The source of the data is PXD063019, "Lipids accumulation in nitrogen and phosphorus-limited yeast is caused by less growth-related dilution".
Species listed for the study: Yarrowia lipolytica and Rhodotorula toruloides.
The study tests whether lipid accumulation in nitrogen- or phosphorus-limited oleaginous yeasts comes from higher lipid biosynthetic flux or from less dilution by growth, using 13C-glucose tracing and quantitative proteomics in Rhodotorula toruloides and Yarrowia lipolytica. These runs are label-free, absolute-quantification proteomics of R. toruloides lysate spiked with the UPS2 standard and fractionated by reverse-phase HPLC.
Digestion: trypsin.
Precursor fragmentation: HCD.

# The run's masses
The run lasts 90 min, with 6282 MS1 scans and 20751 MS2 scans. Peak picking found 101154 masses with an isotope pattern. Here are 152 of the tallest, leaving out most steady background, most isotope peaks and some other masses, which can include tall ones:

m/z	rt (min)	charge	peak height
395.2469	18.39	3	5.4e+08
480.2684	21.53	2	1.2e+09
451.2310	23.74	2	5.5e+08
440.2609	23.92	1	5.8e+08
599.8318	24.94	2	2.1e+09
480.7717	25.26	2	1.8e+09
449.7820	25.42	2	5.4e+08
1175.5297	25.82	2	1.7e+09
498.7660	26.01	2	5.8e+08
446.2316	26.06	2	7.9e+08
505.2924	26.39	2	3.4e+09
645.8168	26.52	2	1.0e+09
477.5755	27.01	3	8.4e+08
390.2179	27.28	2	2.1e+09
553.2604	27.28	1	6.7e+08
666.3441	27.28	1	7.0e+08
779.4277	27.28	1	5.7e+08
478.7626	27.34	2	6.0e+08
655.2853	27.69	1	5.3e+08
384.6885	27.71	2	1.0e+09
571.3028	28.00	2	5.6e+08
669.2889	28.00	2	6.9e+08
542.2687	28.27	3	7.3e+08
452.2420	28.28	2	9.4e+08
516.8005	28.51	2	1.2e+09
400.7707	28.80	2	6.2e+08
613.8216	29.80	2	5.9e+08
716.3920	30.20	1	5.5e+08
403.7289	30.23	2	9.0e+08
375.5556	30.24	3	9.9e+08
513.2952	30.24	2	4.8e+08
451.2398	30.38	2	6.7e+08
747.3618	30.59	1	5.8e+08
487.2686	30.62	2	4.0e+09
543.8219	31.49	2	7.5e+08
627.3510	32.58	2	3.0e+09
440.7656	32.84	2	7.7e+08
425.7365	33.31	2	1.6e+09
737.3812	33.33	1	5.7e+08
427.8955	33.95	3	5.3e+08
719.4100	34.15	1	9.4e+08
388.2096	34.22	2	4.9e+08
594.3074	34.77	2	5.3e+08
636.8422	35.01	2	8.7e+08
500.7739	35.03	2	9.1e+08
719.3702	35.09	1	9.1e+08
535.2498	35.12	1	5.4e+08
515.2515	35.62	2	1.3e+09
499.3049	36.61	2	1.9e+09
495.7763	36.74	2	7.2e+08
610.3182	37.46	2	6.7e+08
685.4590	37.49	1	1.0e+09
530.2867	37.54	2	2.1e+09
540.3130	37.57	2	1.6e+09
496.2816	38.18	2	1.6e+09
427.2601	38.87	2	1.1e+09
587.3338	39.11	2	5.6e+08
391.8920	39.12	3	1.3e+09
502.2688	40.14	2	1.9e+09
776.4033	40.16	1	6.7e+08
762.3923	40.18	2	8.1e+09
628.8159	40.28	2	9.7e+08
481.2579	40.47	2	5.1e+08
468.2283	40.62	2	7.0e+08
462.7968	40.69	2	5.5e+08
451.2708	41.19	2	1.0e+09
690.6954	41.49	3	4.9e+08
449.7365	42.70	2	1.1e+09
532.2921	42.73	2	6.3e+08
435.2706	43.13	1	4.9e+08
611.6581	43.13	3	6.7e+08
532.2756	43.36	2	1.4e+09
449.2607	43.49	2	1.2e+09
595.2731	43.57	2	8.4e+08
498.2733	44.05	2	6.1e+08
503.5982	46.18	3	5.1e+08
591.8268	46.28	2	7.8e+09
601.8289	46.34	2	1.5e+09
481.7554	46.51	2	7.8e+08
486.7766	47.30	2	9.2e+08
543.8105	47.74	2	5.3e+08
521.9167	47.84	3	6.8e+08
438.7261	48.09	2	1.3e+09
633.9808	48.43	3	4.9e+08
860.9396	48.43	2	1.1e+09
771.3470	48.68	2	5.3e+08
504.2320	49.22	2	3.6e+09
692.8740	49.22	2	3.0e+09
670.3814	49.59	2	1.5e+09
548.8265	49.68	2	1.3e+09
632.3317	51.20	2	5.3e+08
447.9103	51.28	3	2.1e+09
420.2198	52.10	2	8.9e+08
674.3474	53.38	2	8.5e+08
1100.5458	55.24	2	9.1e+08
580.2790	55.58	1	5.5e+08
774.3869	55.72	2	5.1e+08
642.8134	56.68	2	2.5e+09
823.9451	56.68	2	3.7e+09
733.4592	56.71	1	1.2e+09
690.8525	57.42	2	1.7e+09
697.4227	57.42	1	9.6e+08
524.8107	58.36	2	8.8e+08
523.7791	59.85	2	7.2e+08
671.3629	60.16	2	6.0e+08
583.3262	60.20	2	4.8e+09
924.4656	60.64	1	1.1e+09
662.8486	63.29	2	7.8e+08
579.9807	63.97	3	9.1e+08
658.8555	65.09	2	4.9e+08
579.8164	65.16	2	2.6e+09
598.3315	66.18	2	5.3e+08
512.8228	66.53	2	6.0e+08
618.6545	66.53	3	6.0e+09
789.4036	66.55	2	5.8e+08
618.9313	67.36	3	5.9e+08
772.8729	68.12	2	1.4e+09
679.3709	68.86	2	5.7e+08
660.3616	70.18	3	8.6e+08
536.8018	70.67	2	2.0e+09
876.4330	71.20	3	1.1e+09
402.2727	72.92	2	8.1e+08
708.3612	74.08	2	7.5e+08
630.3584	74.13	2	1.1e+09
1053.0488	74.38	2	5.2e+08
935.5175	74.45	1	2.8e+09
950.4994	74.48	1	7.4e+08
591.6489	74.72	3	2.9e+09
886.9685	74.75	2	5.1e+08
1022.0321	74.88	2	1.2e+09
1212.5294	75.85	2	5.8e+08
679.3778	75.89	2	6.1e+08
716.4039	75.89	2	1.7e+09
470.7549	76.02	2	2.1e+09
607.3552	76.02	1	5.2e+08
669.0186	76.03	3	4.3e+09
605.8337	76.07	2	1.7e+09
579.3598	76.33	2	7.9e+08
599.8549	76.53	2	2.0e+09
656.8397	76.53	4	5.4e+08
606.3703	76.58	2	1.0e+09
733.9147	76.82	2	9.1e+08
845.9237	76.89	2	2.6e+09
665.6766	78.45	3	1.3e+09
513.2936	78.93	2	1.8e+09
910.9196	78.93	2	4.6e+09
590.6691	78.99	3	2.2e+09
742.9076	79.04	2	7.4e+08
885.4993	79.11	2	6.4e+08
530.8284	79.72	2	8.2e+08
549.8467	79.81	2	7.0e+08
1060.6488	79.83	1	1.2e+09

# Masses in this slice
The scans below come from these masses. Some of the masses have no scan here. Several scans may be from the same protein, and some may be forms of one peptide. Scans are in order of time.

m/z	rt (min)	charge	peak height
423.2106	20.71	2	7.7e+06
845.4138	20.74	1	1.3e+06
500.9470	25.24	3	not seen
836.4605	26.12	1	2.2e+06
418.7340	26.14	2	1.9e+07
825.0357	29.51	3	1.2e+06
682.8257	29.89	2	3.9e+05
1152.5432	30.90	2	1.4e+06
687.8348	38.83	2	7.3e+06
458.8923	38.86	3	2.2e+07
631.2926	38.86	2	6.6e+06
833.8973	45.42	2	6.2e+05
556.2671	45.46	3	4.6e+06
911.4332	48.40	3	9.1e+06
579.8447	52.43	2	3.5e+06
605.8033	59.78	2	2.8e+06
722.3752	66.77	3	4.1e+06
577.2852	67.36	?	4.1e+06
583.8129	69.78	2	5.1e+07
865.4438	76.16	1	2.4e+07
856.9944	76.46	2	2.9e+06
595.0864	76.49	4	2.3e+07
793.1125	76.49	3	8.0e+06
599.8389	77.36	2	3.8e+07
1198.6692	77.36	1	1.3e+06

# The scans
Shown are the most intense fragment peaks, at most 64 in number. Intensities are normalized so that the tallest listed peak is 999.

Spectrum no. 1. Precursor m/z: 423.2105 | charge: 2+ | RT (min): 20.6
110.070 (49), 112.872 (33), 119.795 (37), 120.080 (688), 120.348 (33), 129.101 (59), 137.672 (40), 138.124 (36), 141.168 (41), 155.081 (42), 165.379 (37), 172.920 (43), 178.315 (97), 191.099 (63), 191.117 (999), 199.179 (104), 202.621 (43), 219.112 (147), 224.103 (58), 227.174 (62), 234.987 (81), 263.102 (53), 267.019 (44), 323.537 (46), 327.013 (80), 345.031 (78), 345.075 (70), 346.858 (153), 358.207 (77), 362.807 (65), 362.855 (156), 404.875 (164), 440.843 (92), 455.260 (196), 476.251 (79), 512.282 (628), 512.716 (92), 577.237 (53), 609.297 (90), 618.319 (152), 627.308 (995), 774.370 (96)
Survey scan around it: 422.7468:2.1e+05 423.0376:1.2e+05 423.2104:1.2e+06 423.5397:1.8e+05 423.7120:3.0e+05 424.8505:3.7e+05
Peak annotations: y3 +PNK at 358.207 | y4 +P at 455.260 | y5 +G at 512.282 | y6 +D at 627.308 | y7 +F at 774.370 | b2 +AF at 219.112 | y1-H2O at 129.101 | y6-H2O at 609.297 | a2 at 191.117 | int GP at 155.081 | int FD at 263.102 | immonium F at 120.080
Best hit: AFDGPPNK
Match probability: 0.99
From: BY PROTMAP: gi|342321222|gb|EGU13157.1| Nucleoporin [Rhodotorula glutinis ATCC 204091] (FGENESH: predicted gene_12.65, A0A0K3CK19)

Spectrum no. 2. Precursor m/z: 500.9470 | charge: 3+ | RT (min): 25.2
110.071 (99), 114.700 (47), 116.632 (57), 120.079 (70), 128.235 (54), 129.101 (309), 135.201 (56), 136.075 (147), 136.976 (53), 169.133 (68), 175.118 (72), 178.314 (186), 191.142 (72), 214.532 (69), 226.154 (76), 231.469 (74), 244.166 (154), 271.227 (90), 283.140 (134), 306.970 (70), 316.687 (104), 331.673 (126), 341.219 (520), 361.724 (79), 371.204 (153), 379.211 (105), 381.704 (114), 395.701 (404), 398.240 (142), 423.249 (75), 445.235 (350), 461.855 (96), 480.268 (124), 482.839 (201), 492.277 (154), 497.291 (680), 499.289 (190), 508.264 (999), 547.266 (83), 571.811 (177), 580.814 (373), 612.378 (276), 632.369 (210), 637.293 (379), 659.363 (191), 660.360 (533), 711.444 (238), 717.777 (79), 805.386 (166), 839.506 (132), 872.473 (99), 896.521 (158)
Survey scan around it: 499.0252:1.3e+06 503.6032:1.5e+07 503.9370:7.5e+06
Peak annotations: y2 +PK at 244.166 | y3 +P at 341.219 | y4 +G at 398.240 | y5 +T at 499.289 | y6 +L at 612.378 | y7 +V at 711.444 | y8 +Q at 839.506 | y9 +G at 896.521 | y10^2 +P at 497.291 | b3 +VRD at 371.204 | b4 +H at 508.264 | b6^2 +PG at 331.673 | b7^2 +Q at 395.701 | b8^2 +V at 445.235 | b11^2 +LTG at 580.814 | y1-H2O at 129.101 | y2-H2O at 226.154 | b2-NH3^2 at 120.079 | b11-H2O^2 at 571.811 | a4 at 480.268 | int PGQ at 283.140 | immonium H at 110.071
Best hit: VRDHPGQVLTGPPK
Match probability: 0.99
From: 20S-pre-rRNA D-site endonuclease NOB1 (AAT19DRAFT_13895, A0A2T0AA39)

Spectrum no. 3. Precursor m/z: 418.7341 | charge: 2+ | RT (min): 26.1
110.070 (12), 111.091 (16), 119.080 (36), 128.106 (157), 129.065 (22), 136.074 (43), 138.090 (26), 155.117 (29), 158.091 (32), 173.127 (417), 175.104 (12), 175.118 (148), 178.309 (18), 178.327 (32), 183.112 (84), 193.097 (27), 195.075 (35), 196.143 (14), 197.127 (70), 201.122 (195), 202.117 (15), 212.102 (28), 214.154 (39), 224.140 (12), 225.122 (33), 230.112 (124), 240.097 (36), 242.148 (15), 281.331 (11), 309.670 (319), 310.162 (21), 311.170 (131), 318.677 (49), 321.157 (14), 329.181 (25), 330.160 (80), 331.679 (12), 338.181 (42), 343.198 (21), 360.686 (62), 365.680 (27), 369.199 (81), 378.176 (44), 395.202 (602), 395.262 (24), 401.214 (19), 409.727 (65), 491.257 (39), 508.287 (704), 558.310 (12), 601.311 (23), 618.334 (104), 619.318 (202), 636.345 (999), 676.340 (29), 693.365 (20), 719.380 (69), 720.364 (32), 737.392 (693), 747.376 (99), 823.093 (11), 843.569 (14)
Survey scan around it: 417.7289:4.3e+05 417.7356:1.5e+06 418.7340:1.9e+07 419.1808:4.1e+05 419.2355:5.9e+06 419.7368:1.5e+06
Peak annotations: y1 +R at 175.118 | y2 +Y at 338.181 | y3 +G at 395.202 | y4 +L at 508.287 | y5 +Q at 636.345 | y5^2 at 318.677 | y6 +T at 737.392 | y6^2 at 369.199 | b2 +VT at 201.122 | b3 +Q at 329.181 | y1-NH3 at 158.091 | y2-NH3 at 321.157 | y3-NH3 at 378.176 | y4-NH3 at 491.257 | y5-NH3 at 619.318 | y5-NH3^2 at 310.162 | y6-H2O at 719.380 | y6-NH3 at 720.364 | y6-NH3^2 at 360.686 | b2-H2O at 183.112 | b3-H2O at 311.170 | a2 at 173.127 | parent-H2O^2 at 409.727 | int TQ-CO at 202.117 | int TQ-H2O at 212.102 | int QL-CO at 214.154 | int TQ at 230.112 | int QL at 242.148 | int TQL at 343.198 | immonium Y at 136.074
Best hit: VTQLGYR
Match probability: 0.99
From: BY PROTMAP: gi|342321222|gb|EGU13157.1| Nucleoporin [Rhodotorula glutinis ATCC 204091] (FGENESH: predicted gene_12.65, A0A0K3CK19)

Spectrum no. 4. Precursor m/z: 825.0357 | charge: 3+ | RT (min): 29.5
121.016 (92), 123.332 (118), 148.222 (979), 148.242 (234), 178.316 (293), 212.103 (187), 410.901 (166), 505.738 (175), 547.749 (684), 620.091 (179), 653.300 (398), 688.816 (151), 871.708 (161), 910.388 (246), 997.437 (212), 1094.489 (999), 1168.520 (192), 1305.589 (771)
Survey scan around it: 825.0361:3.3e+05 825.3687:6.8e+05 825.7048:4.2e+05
Peak annotations: y8 at 997.437 | y9 +P at 1094.489 | y9^2 at 547.749 | y11 +PN at 1305.589 | y11^2 at 653.300 | y12^2 +A at 688.816 | b12 at 1168.520 | int PN at 212.103
Best hit: STQPEANQGPSAPNPSSDQYQNR
Match probability: 0.60
From: SCO1/SenC-domain containing protein (FGENESH: predicted gene_5.274, A0A0K3CD96), if the peptide is right

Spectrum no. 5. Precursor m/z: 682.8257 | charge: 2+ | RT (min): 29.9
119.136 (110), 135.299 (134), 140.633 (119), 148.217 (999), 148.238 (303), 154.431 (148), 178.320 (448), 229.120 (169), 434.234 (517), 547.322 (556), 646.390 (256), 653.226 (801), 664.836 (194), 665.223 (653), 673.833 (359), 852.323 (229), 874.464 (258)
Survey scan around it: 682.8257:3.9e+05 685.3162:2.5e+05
Peak annotations: y4 at 434.234 | y5 +I at 547.322 | y6 +V at 646.390 | y8 +NN at 874.464 | b2 +VE at 229.120 | parent-H2O^2 at 673.833
Best hit: VEDM[Oxidation]NNVITASR
Match probability: 0.90
From: 60S ribosomal protein L36 (B0I71DRAFT_127865, A0A1D8NKM1, Yarrowia lipolytica)

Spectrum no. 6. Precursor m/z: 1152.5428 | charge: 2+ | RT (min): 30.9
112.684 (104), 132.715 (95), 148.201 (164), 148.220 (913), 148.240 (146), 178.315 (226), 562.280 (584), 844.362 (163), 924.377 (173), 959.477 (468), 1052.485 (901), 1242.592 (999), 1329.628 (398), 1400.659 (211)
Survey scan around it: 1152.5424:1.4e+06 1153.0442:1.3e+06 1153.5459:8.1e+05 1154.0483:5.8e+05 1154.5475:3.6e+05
Peak annotations: y6 at 562.280 | y10 at 959.477 | y13 +PGE at 1242.592 | y14 +S at 1329.628 | y15 +A at 1400.659 | y22^2 at 1052.485
Best hit: TVPETSTSTASPGEPTQAPGSSSK
Match probability: 0.90
From: BY PROTMAP: gi|647400664|emb|CDR46331.1| RHTO0S12e03180g1_1 [Rhodosporidium toruloides] (FGENESH: predicted gene_14.133, A0A0K3CPV3)

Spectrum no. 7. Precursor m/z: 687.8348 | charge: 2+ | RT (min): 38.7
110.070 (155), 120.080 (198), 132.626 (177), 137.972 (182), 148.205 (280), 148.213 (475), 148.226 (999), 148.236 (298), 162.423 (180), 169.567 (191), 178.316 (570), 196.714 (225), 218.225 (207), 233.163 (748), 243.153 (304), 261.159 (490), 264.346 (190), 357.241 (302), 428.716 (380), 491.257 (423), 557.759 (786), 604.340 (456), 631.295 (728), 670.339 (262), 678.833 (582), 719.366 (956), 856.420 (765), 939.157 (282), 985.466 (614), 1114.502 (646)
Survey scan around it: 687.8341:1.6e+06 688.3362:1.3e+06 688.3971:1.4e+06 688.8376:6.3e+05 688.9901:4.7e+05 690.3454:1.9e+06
Peak annotations: y4 at 491.257 | y5 +L at 604.340 | y6 +D at 719.366 | y7 +H at 856.420 | y7^2 at 428.716 | y9 +EE at 1114.502 | y9^2 at 557.759 | y10^2 +F at 631.295 | b2 +LF at 261.159 | b8 at 985.466 | b2-H2O at 243.153 | a2 at 233.163 | parent-H2O^2 at 678.833 | immonium H at 110.070 | immonium F at 120.080
Best hit: LFEEHDLTQSR
Match probability: 0.99
From: BY PROTMAP: gi|342321222|gb|EGU13157.1| Nucleoporin [Rhodotorula glutinis ATCC 204091] (FGENESH: predicted gene_12.65, A0A0K3CK19)

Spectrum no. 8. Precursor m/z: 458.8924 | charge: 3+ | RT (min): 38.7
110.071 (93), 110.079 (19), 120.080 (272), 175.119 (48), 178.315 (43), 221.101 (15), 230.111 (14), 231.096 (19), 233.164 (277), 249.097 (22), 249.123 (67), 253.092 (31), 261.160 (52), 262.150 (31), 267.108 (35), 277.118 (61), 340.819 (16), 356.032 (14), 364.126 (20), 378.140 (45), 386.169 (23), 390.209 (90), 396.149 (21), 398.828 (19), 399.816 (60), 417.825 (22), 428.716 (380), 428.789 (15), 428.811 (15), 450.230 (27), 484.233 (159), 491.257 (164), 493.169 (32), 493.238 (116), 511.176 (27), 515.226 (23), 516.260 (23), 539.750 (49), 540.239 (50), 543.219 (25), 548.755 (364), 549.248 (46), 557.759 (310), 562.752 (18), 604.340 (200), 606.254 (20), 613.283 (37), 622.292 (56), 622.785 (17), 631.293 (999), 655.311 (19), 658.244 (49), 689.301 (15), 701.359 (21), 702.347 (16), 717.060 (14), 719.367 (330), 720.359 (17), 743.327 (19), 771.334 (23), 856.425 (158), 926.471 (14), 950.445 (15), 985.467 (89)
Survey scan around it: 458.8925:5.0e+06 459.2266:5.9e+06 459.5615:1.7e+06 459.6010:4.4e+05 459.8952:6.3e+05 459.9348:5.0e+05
The same neutral mass as scan 7, at another charge and at about the same time. Shared peaks include scan 7's b8, y4, y5, y6, y7, y7^2, y9^2 and y10^2.
Peak annotations: y1 +R at 175.119 | y2 +S at 262.150 | y4 +TQ at 491.257 | y5 +L at 604.340 | y6 +D at 719.367 | y7 +H at 856.425 | y7^2 at 428.716 | y9^2 +EE at 557.759 | y10^2 +F at 631.293 | b2 +LF at 261.160 | b6 at 771.334 | b6^2 at 386.169 | b8 +LT at 985.467 | b8^2 at 493.238 | y6-H2O at 701.359 | y6-NH3 at 702.347 | y9-NH3^2 at 549.248 | y10-H2O^2 at 622.292 | y10-NH3^2 at 622.785 | b8-H2O^2 at 484.233 | b9-NH3^2 at 548.755 | a2 at 233.164 | int TQ at 230.111 | int EH-H2O at 249.097 | int FE-CO at 249.123 | int HD at 253.092 | int EH at 267.108 | int FE at 277.118 | int EEH-H2O at 378.140 | int EEH at 396.149 | int EEHD at 511.176 | int FEEH at 543.219 | immonium H at 110.071 | immonium F at 120.080
Best hit: LFEEHDLTQSR
Match probability: 0.99
From: BY PROTMAP: gi|342321222|gb|EGU13157.1| Nucleoporin [Rhodotorula glutinis ATCC 204091] (FGENESH: predicted gene_12.65, A0A0K3CK19)

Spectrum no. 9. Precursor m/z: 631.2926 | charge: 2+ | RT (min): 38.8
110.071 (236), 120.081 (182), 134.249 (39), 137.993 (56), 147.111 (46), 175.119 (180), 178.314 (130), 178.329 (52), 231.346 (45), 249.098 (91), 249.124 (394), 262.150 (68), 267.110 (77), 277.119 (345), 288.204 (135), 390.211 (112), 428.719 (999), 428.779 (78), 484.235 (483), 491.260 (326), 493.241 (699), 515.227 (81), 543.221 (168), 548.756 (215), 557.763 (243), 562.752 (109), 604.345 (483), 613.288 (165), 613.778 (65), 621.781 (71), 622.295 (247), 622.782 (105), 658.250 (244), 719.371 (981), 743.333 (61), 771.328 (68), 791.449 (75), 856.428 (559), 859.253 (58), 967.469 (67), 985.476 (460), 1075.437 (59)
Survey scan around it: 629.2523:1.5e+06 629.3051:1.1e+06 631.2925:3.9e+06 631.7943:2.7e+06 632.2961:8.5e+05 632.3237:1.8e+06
Compared with scan 7, this peptide measures about 113.08 Da lighter. The two peak together, so the shorter may have broken off the longer in the ion source. The peaks in common include scan 7's y4, y5, y6, y7, y7^2 and y9^2.
Peak annotations: y1 +R at 175.119 | y2 +S at 262.150 | y3 +Q at 390.211 | y4 +T at 491.260 | y5 +L at 604.345 | y6 +D at 719.371 | y7 +H at 856.428 | y7^2 at 428.719 | y8 +E at 985.476 | y8^2 at 493.241 | y9^2 +E at 557.763 | b2 +FE at 277.119 | b4 +EH at 543.221 | b5 +D at 658.250 | b6 +L at 771.328 | y8-H2O at 967.469 | y8-H2O^2 at 484.235 | y9-H2O^2 at 548.756 | a2 at 249.124 | a4 at 515.227 | a6 at 743.333 | parent-H2O^2 at 622.295 | parent-NH3^2 at 622.782 | int EH-H2O at 249.098 | int EH at 267.110 | immonium H at 110.071 | immonium F at 120.081
Best hit: FEEHDLTQSR
Match probability: 0.99
From: BY PROTMAP: gi|342321222|gb|EGU13157.1| Nucleoporin [Rhodotorula glutinis ATCC 204091] (FGENESH: predicted gene_12.65, A0A0K3CK19)

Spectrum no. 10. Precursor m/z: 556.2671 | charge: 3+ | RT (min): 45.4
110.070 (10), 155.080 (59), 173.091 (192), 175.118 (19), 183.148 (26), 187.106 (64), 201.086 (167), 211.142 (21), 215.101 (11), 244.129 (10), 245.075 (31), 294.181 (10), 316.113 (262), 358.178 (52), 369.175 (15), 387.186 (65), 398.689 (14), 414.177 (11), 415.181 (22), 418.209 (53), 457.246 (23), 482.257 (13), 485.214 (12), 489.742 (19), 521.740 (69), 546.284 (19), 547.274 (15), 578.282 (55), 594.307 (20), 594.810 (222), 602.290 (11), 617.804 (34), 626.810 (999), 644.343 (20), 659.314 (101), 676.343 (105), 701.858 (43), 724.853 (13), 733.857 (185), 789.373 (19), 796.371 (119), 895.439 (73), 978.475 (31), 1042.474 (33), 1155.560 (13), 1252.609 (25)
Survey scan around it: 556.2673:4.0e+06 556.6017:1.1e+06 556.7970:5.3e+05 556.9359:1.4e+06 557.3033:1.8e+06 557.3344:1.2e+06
Peak annotations: y1 +R at 175.118 | y4 +TYY at 602.290 | y5 +G at 659.314 | y6 +H at 796.371 | y6^2 at 398.689 | y7 +V at 895.439 | y8 +M[Oxidation] at 1042.474 | y8^2 at 521.740 | y9 +L at 1155.560 | y9^2 at 578.282 | y10 +P at 1252.609 | y10^2 at 626.810 | y11^2 +V at 676.343 | y12^2 +D at 733.857 | b2 +AE at 201.086 | b3 +D at 316.113 | b4 +V at 415.181 | y8-CH4SO at 978.475 | y8-CH4SO^2 at 489.742 | y9-CH4SO^2 at 546.284 | y10-CH4SO^2 at 594.810 | y10-H2O^2 at 617.804 | y11-CH4SO^2 at 644.343 | y12-CH4SO^2 at 701.858 | y12-H2O^2 at 724.853 | y13-H2O^2 at 789.373 | a2 at 173.091 | a4 at 387.186 | int PL-CO at 183.148 | int DV-CO at 187.106 | int PL at 211.142 | int DV at 215.101 | int ED at 245.075 | int PLM[Oxidation] at 358.178 | int VPLM[Oxidation] at 457.246 | int PLM[Oxidation]VH at 594.307 | immonium H at 110.070
Best hit: AEDVPLM[Oxidation]VHGTYYR
Match probability: 0.99
From: 2'-phosphotransferase (FGENESH: predicted gene_2.203, A0A0K3C8H9)

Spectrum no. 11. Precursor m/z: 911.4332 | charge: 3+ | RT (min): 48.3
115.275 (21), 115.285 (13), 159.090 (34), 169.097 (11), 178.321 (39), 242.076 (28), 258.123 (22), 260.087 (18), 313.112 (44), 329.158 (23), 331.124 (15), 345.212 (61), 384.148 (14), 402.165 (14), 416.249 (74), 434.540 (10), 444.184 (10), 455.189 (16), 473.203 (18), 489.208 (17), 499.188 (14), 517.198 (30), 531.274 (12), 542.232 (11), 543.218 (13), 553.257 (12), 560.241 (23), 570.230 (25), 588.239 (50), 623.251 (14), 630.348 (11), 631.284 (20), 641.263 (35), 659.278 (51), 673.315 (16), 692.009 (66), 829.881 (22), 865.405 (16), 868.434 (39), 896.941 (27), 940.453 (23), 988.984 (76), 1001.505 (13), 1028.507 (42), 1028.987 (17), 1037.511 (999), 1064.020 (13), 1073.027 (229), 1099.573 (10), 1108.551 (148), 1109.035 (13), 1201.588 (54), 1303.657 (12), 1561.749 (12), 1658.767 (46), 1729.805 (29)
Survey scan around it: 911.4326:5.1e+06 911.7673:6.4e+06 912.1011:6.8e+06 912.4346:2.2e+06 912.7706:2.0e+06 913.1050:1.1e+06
Peak annotations: y3 +PTK at 345.212 | y4 +A at 416.249 | y5 +D at 531.274 | y6 +V at 630.348 | y13 at 1303.657 | y17^2 at 868.434 | y18^2 +G at 896.941 | y19^2 +S at 940.453 | y20^2 +P at 988.984 | y21^2 +P at 1037.511 | y22^2 +A at 1073.027 | y23^2 +A at 1108.551 | y24^2 +W at 1201.588 | b3 +DGS at 260.087 | b4 +A at 331.124 | b5 +W at 517.198 | b6 +A at 588.239 | b7 +A at 659.278 | y21-H2O^2 at 1028.507 | y21-NH3^2 at 1028.987 | y22-H2O^2 at 1064.020 | b3-H2O at 242.076 | b4-H2O at 313.112 | b5-H2O at 499.188 | b6-H2O at 570.230 | b7-H2O at 641.263 | a5 at 489.208 | a6 at 560.241 | a7 at 631.284 | int AP at 169.097 | int AW at 258.123 | int AWA at 329.158 | immonium W at 159.090
Best hit: DGSAWAAPPSGPPTHNSTNASVVDAPTK
Match probability: 0.99
From: BY PROTMAP: gi|647400664|emb|CDR46331.1| RHTO0S12e03180g1_1 [Rhodosporidium toruloides] (FGENESH: predicted gene_14.133, A0A0K3CPV3)

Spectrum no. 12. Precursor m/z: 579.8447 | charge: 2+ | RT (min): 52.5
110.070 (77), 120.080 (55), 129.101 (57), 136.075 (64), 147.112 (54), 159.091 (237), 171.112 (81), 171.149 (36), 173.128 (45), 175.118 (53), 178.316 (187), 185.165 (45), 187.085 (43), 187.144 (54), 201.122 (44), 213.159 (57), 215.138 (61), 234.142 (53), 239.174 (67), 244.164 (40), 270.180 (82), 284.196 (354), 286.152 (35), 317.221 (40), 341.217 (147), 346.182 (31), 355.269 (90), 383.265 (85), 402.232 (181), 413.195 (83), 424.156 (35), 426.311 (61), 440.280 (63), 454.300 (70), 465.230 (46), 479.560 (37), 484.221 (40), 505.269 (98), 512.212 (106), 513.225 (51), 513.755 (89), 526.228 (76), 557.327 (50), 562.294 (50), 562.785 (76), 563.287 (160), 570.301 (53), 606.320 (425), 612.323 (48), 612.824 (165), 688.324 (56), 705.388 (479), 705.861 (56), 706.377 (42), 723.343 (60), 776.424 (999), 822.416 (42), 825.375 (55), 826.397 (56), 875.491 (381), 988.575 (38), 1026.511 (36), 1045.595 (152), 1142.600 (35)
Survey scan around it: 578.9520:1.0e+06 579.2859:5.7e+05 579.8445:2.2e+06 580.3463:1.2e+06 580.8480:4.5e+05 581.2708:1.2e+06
Peak annotations: y1 +R at 175.118 | y5 at 505.269 | y6 +T at 606.320 | y7 +V at 705.388 | y8 +A at 776.424 | y9 +V at 875.491 | y10 +L at 988.575 | y11 +G at 1045.595 | b2 +IG at 171.112 | b3 +L at 284.196 | b4 +V at 383.265 | b5 +A at 454.300 | y3-NH3 at 286.152 | a4 at 355.269 | int VT-CO at 173.128 | int LV-CO at 185.165 | int VT at 201.122 | int LV at 213.159 | int GLV at 270.180 | int GLVA at 341.217
Best hit: IGLVAVTTTGAR
Match probability: 0.99
From: BY PROTMAP: gi|342321222|gb|EGU13157.1| Nucleoporin [Rhodotorula glutinis ATCC 204091] (FGENESH: predicted gene_12.65, A0A0K3CK19)

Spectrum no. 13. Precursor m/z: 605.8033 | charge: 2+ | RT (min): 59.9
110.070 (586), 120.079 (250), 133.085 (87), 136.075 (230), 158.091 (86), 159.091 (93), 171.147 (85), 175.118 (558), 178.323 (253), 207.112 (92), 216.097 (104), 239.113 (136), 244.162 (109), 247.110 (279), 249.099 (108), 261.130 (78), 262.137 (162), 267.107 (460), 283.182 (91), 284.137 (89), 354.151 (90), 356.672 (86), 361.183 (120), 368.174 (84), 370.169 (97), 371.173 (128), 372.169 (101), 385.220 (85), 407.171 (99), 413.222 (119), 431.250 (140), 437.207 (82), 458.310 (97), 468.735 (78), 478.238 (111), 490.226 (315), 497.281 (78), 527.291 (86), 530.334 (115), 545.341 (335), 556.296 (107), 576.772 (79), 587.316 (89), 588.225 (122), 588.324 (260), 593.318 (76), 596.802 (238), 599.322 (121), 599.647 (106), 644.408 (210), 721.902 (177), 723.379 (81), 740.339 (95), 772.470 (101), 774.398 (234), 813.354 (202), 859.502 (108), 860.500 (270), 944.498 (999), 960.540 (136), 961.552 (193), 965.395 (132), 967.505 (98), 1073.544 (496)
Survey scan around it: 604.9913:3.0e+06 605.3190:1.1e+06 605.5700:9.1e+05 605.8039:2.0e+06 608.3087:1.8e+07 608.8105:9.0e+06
Peak annotations: y1 +R at 175.118 | y4 +YFA at 556.296 | y6 +AF at 774.398 | y8 +GL at 944.498 | y9 +E at 1073.544 | b2 +HE at 267.107 | b4 +GL at 437.207 | y1-NH3 at 158.091 | b2-H2O at 249.099 | a2 at 239.113 | parent-H2O^2 at 596.802 | immonium H at 110.070 | immonium F at 120.079 | immonium Y at 136.075
Best hit: HEGLAFYFAR
Match probability: 0.75
From: BY PROTMAP: gi|342321222|gb|EGU13157.1| Nucleoporin [Rhodotorula glutinis ATCC 204091] (FGENESH: predicted gene_12.65, A0A0K3CK19), if the peptide is right
Likely interfering peptide: FSHVMHLTSQVSGLLR (3+, m/z 604.66): b3 at 372.169 | y4 at 458.310 | y5 at 545.341 | y6 at 644.408 | y7 at 772.470 | y8 at 859.502

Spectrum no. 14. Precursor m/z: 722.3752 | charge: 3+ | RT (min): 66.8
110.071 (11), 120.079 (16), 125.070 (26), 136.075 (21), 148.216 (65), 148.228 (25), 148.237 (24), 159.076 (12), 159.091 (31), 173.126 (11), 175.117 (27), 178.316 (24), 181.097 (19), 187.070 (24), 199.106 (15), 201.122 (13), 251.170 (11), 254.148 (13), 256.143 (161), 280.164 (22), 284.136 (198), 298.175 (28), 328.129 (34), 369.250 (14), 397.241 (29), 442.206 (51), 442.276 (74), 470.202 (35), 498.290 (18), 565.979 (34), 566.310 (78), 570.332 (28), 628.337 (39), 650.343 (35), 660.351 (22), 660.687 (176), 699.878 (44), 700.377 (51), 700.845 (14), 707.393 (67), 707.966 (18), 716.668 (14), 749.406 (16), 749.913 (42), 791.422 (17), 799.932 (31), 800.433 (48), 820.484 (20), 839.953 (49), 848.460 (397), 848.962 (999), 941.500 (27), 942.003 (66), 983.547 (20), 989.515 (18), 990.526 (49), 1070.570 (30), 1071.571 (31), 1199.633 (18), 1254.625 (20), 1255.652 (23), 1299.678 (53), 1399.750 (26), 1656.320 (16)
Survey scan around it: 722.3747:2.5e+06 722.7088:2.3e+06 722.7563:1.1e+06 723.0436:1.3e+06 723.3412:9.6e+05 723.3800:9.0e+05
Peak annotations: y1 +R at 175.117 | y4 +PVA at 442.276 | y5 +Q at 570.332 | y6 +H at 707.393 | y7 +I at 820.484 | y8 +Y at 983.547 | y9 +S at 1070.570 | y11 +TQ at 1299.678 | y11^2 at 650.343 | y12^2 +V at 699.878 | y13^2 +V at 749.406 | y14^2 +T at 799.932 | y15^2 +P at 848.460 | y16^2 +W at 941.500 | y17^3 +P at 660.351 | b2 +AD at 187.070 | b4 +PW at 470.202 | y14-NH3^2 at 791.422 | y15-NH3^2 at 839.953 | a2 at 159.076 | a4 at 442.206 | int PTV-H2O at 280.164 | int PTV at 298.175 | int PTVV at 397.241 | int PTVVT at 498.290 | immonium H at 110.071 | immonium Y at 136.075 | immonium W at 159.091 | y12^2 13C at 700.377 | y14^2 13C at 800.433 | y9 13C at 1071.571
Best hit: ADPWPTVVTQSYIHQPVAR
Match probability: 0.99
From: Uncharacterized protein (AAT19DRAFT_16439, A0A2T0A3E3)

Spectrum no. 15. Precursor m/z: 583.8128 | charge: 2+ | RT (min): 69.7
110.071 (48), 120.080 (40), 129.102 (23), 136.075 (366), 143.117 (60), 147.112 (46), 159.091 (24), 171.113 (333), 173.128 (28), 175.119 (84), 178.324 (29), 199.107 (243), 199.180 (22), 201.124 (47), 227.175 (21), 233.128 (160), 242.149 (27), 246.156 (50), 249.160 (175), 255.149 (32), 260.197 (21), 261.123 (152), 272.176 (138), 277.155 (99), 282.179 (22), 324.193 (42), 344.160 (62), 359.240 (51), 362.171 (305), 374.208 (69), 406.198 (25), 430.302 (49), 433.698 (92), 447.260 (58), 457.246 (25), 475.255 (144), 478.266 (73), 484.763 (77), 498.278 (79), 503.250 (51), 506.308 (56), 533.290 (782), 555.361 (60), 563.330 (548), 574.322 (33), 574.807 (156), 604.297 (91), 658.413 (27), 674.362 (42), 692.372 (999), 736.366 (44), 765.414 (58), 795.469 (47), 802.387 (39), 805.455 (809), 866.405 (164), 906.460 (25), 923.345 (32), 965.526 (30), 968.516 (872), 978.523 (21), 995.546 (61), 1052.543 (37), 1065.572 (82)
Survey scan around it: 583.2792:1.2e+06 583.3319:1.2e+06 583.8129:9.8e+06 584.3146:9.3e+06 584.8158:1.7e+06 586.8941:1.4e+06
Peak annotations: y1 +R at 175.119 | y2 +A at 246.156 | y3 +L at 359.240 | y4 +F at 506.308 | y5 +G at 563.330 | y6 +E at 692.372 | y7 +L at 805.455 | y8 +Y at 968.516 | y8^2 at 484.763 | y9 +P at 1065.572 | y9^2 at 533.290 | b2 +TP at 199.107 | b3 +Y at 362.171 | b4 +L at 475.255 | b5 +E at 604.297 | y6-H2O at 674.362 | b3-H2O at 344.160 | b4-H2O at 457.246 | a2 at 171.113 | a4 at 447.260 | parent-H2O^2 at 574.807 | int PY-CO at 233.128 | int YL-CO at 249.160 | int PY at 261.123 | int YL at 277.155 | int PYL at 374.208 | int YLE at 406.198 | int PYLE at 503.250 | immonium F at 120.080 | immonium Y at 136.075
Best hit: TPYLEGFLAR
Match probability: 0.99
From: BY PROTMAP: gi|342321222|gb|EGU13157.1| Nucleoporin [Rhodotorula glutinis ATCC 204091] (FGENESH: predicted gene_12.65, A0A0K3CK19)

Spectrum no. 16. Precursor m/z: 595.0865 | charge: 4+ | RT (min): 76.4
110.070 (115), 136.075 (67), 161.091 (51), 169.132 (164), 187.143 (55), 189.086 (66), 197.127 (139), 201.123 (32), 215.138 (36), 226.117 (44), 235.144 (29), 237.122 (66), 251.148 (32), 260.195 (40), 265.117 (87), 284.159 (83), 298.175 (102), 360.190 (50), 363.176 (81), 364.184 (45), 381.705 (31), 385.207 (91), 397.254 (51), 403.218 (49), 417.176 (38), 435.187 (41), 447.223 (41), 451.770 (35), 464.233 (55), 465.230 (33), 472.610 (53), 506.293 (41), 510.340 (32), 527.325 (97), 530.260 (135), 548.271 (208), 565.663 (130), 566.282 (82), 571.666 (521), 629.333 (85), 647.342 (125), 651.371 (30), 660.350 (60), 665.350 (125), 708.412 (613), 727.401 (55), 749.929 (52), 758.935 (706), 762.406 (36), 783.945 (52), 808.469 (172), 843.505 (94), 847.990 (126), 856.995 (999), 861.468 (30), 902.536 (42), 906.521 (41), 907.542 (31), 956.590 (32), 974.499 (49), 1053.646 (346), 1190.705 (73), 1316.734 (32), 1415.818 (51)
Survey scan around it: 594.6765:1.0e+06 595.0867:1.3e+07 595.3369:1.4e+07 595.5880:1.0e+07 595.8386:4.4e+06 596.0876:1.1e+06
Peak annotations: y2 +LK at 260.195 | y3 +H at 397.254 | y4 +L at 510.340 | y7 +GYI at 843.505 | y8 +L at 956.590 | y9 +P at 1053.646 | y9^2 at 527.325 | y10 +H at 1190.705 | y12 +PQ at 1415.818 | y12^2 at 708.412 | y12^3 at 472.610 | y13^2 +T at 758.935 | y13^3 at 506.293 | y14^2 +V at 808.469 | y15^2 +P at 856.995 | y15^3 at 571.666 | y16^2 +V at 906.521 | b2 +TS at 189.086 | b4 +IT at 403.218 | b5 +Y at 566.282 | b6 +V at 665.350 | b7 +P at 762.406 | b8 +V at 861.468 | y11-NH3^2 at 651.371 | y13-H2O^2 at 749.929 | y15-H2O^2 at 847.990 | b3-H2O at 284.159 | b4-H2O at 385.207 | b5-H2O at 548.271 | b6-H2O at 647.342 | a2 at 161.091 | int VP-CO at 169.132 | int IT-CO at 187.143 | int VP at 197.127 | int SI at 201.123 | int IT at 215.138 | int PQ at 226.117 | int TY-CO at 237.122 | int LH at 251.148 | int TY at 265.117 | int PVT at 298.175 | int YVP at 360.190 | int PQH at 363.176 | int TYV at 364.184 | int PVTPQH at 660.350 | immonium H at 110.070 | immonium Y at 136.075
Best hit: TSITYVPVTPQHPLGYILHLK
Match probability: 0.99
From: 20S-pre-rRNA D-site endonuclease NOB1 (AAT19DRAFT_13895, A0A2T0AA39)

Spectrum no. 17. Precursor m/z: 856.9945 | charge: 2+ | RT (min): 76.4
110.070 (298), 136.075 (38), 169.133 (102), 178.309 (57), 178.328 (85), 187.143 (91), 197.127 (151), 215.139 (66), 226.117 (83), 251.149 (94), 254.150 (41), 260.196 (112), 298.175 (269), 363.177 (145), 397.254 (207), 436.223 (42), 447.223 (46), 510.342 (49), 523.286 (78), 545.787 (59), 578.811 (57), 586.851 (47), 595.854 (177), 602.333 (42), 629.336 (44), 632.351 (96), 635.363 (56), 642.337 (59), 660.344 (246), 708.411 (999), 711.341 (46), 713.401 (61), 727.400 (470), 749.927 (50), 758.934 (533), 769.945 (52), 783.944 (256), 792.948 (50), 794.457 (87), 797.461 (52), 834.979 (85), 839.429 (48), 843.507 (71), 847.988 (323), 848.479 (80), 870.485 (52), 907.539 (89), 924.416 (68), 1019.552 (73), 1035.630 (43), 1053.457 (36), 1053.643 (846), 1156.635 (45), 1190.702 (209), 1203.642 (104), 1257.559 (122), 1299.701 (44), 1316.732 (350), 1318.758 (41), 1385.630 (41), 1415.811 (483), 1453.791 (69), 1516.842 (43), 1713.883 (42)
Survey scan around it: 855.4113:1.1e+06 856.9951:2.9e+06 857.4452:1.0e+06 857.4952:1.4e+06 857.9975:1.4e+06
Against scan 16, this peptide measures about 664.34 Da lighter. The peaks in common include scan 16's y3, y4, y7, y9, y10, y12, y12^2 and y13^2. Moved by the same mass: scan 16's b8 to 197.127 (b2 here).
Peak annotations: y2 +LK at 260.196 | y3 +H at 397.254 | y4 +L at 510.342 | y7 +GYI at 843.507 | y9 +PL at 1053.643 | y10 +H at 1190.702 | y10^2 at 595.854 | y11 +Q at 1318.758 | y12 +P at 1415.811 | y12^2 at 708.411 | y13^2 +T at 758.934 | b2 +PV at 197.127 | b3 +T at 298.175 | b5 +PQ at 523.286 | b6 +H at 660.344 | b8 +PL at 870.485 | b10^2 +GY at 545.787 | b11 +I at 1203.642 | b11^2 at 602.333 | b12 +L at 1316.732 | b13 +H at 1453.791 | b13^2 at 727.400 | b14^2 +L at 783.944 | y13-H2O^2 at 749.927 | b6-H2O at 642.337 | b12-NH3 at 1299.701 | a2 at 169.133 | a6 at 632.351 | parent-H2O^2 at 847.988 | parent-NH3^2 at 848.479 | int PQ at 226.117 | int LH at 251.149 | int PQH at 363.177 | immonium H at 110.070 | immonium Y at 136.075
Best hit: PVTPQHPLGYILHLK
Match probability: 0.99
From: 20S-pre-rRNA D-site endonuclease NOB1 (AAT19DRAFT_13895, A0A2T0AA39)

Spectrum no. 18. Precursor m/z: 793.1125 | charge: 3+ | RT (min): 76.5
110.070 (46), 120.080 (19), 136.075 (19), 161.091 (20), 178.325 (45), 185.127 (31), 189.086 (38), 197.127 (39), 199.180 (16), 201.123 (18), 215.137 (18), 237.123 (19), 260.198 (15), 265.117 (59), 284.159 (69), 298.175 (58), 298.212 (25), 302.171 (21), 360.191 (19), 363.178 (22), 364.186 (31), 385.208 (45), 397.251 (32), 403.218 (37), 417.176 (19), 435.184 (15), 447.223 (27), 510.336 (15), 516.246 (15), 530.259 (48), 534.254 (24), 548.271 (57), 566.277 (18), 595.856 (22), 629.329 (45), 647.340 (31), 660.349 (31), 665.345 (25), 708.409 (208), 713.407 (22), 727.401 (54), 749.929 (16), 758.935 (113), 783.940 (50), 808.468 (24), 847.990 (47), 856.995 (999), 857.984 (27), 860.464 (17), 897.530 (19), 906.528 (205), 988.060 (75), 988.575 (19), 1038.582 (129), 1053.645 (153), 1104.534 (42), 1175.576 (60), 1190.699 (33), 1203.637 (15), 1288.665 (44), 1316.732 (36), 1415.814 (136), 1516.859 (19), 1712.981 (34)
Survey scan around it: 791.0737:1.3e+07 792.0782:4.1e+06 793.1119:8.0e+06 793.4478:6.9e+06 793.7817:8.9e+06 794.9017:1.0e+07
The same neutral mass as scan 16, at another charge and at about the same time. The peaks in common include scan 16's y9, y10, y12, y12^2, y13^2, y14^2, y15^2 and y16^2.
Peak annotations: y2 +LK at 260.198 | y3 +H at 397.251 | y4 +L at 510.336 | y9 at 1053.645 | y10 +H at 1190.699 | y10^2 at 595.856 | y12 +PQ at 1415.814 | y12^2 at 708.409 | y13 +T at 1516.859 | y13^2 at 758.935 | y14^2 +V at 808.468 | y15 +P at 1712.981 | y15^2 at 856.995 | y16^2 +V at 906.528 | y17^2 +Y at 988.060 | y18^2 +T at 1038.582 | b2 +TS at 189.086 | b3 +I at 302.171 | b4 +T at 403.218 | b5 +Y at 566.277 | b6 +V at 665.345 | y13-H2O^2 at 749.929 | y15-H2O^2 at 847.990 | y16-H2O^2 at 897.530 | b3-H2O at 284.159 | b4-H2O at 385.208 | b5-H2O at 548.271 | b6-H2O at 647.340 | a2 at 161.091 | int VP at 197.127 | int SI at 201.123 | int IT at 215.137 | int TY-CO at 237.123 | int TY at 265.117 | int PVT at 298.175 | int YVP at 360.191 | int PQH at 363.178 | int TYV at 364.186 | int PVTPQH at 660.349 | immonium H at 110.070 | immonium Y at 136.075
Best hit: TSITYVPVTPQHPLGYILHLK
Match probability: 0.99
From: 20S-pre-rRNA D-site endonuclease NOB1 (AAT19DRAFT_13895, A0A2T0AA39)

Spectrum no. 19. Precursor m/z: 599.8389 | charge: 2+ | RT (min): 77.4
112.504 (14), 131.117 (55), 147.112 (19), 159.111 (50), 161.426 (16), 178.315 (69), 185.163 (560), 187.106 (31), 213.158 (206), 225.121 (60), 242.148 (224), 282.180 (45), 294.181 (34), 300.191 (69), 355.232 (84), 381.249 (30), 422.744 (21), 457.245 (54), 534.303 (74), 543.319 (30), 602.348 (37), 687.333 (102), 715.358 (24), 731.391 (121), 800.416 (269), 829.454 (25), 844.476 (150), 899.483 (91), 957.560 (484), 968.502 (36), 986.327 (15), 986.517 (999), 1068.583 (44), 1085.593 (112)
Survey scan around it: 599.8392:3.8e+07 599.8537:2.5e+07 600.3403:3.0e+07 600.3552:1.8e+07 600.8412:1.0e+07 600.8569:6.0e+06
Peak annotations: y1 +K at 147.112 | y2 +F at 294.181 | y3 +Y at 457.245 | y5 +TE at 687.333 | y6 +L at 800.416 | y7 +V at 899.483 | y8 +S at 986.517 | y9 +V at 1085.593 | b2 +LV at 213.158 | b3 +S at 300.191 | y8-H2O at 968.502 | b3-H2O at 282.180 | b4-H2O at 381.249 | a2 at 185.163 | int VS-CO at 159.111 | int VS at 187.106
Best hit: LVSVLTEYFK
Match probability: 0.99
From: RHTO0S01e05116g1_1 (RHTO0S_01e05116g, A0A061ADQ5)
Likely interfering peptide: IQLIENLLDK (2+, m/z 599.85): b2 at 242.148 | b3 at 355.232 | y5 at 602.348 | y6 at 731.391 | y7 at 844.476 | y8 at 957.560

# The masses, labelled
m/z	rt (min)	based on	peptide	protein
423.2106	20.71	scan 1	AFDGPPNK	BY PROTMAP: gi|342321222|gb|EGU13157.1| Nucleoporin [Rhodotorula glutinis ATCC 204091] (A0A0K3CK19)
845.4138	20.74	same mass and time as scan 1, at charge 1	AFDGPPNK	BY PROTMAP: gi|342321222|gb|EGU13157.1| Nucleoporin [Rhodotorula glutinis ATCC 204091] (A0A0K3CK19)
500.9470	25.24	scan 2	VRDHPGQVLTGPPK	20S-pre-rRNA D-site endonuclease NOB1 (A0A2T0AA39)
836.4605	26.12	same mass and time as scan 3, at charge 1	VTQLGYR	BY PROTMAP: gi|342321222|gb|EGU13157.1| Nucleoporin [Rhodotorula glutinis ATCC 204091] (A0A0K3CK19)
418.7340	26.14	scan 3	VTQLGYR	BY PROTMAP: gi|342321222|gb|EGU13157.1| Nucleoporin [Rhodotorula glutinis ATCC 204091] (A0A0K3CK19)
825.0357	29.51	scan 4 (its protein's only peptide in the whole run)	STQPEANQGPSAPNPSSDQYQNR (uncertain)	SCO1/SenC-domain containing protein (A0A0K3CD96), if the peptide is right (rests on one peptide)
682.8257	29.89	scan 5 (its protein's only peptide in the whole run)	VEDM[Oxidation]NNVITASR	60S ribosomal protein L36 (A0A1D8NKM1) (rests on one peptide)
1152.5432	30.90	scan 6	TVPETSTSTASPGEPTQAPGSSSK	BY PROTMAP: gi|647400664|emb|CDR46331.1| RHTO0S12e03180g1_1 [Rhodosporidium toruloides] (A0A0K3CPV3)
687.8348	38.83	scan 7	LFEEHDLTQSR	BY PROTMAP: gi|342321222|gb|EGU13157.1| Nucleoporin [Rhodotorula glutinis ATCC 204091] (A0A0K3CK19)
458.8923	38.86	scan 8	LFEEHDLTQSR	BY PROTMAP: gi|342321222|gb|EGU13157.1| Nucleoporin [Rhodotorula glutinis ATCC 204091] (A0A0K3CK19)
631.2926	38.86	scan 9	FEEHDLTQSR	BY PROTMAP: gi|342321222|gb|EGU13157.1| Nucleoporin [Rhodotorula glutinis ATCC 204091] (A0A0K3CK19)
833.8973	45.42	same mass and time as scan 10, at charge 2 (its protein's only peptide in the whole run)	AEDVPLM[Oxidation]VHGTYYR	2'-phosphotransferase (A0A0K3C8H9) (rests on one peptide)
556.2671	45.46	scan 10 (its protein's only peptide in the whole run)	AEDVPLM[Oxidation]VHGTYYR	2'-phosphotransferase (A0A0K3C8H9) (rests on one peptide)
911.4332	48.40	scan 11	DGSAWAAPPSGPPTHNSTNASVVDAPTK	BY PROTMAP: gi|647400664|emb|CDR46331.1| RHTO0S12e03180g1_1 [Rhodosporidium toruloides] (A0A0K3CPV3)
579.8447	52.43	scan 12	IGLVAVTTTGAR	BY PROTMAP: gi|342321222|gb|EGU13157.1| Nucleoporin [Rhodotorula glutinis ATCC 204091] (A0A0K3CK19)
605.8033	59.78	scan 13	HEGLAFYFAR (uncertain)	BY PROTMAP: gi|342321222|gb|EGU13157.1| Nucleoporin [Rhodotorula glutinis ATCC 204091] (A0A0K3CK19), if the peptide is right
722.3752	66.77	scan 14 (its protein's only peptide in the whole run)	ADPWPTVVTQSYIHQPVAR	Uncharacterized protein (A0A2T0A3E3) (rests on one peptide)
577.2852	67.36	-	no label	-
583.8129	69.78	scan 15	TPYLEGFLAR	BY PROTMAP: gi|342321222|gb|EGU13157.1| Nucleoporin [Rhodotorula glutinis ATCC 204091] (A0A0K3CK19)
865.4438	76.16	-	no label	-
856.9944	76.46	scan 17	PVTPQHPLGYILHLK	20S-pre-rRNA D-site endonuclease NOB1 (A0A2T0AA39)
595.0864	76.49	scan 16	TSITYVPVTPQHPLGYILHLK	20S-pre-rRNA D-site endonuclease NOB1 (A0A2T0AA39)
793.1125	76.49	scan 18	TSITYVPVTPQHPLGYILHLK	20S-pre-rRNA D-site endonuclease NOB1 (A0A2T0AA39)
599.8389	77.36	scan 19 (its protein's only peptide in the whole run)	LVSVLTEYFK	RHTO0S01e05116g1_1 (A0A061ADQ5) (rests on one peptide)
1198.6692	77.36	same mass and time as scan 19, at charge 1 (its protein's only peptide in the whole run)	LVSVLTEYFK	RHTO0S01e05116g1_1 (A0A061ADQ5) (rests on one peptide)

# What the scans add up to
- Scans 1, 3, 7, 8, 9, 12 and 15: 6 peptides of BY PROTMAP: gi|342321222|gb|EGU13157.1| Nucleoporin [Rhodotorula glutinis ATCC 204091] (FGENESH: predicted gene_12.65, A0A0K3CK19). These scans cover residues 654-664, 880-887, 929-940, 1593-1602 and 1776-1782 of its 1940 residues. Scan 13 may belong here too.
- Scans 2, 16, 17 and 18: 3 peptides of 20S-pre-rRNA D-site endonuclease NOB1 (AAT19DRAFT_13895, A0A2T0AA39). These scans cover residues 138-151 and 359-379 of its 505 residues.
- Scans 6 and 11: 2 peptides of BY PROTMAP: gi|647400664|emb|CDR46331.1| RHTO0S12e03180g1_1 [Rhodosporidium toruloides] (FGENESH: predicted gene_14.133, A0A0K3CPV3). These scans cover residues 10-37 and 69-92 of its 1032 residues.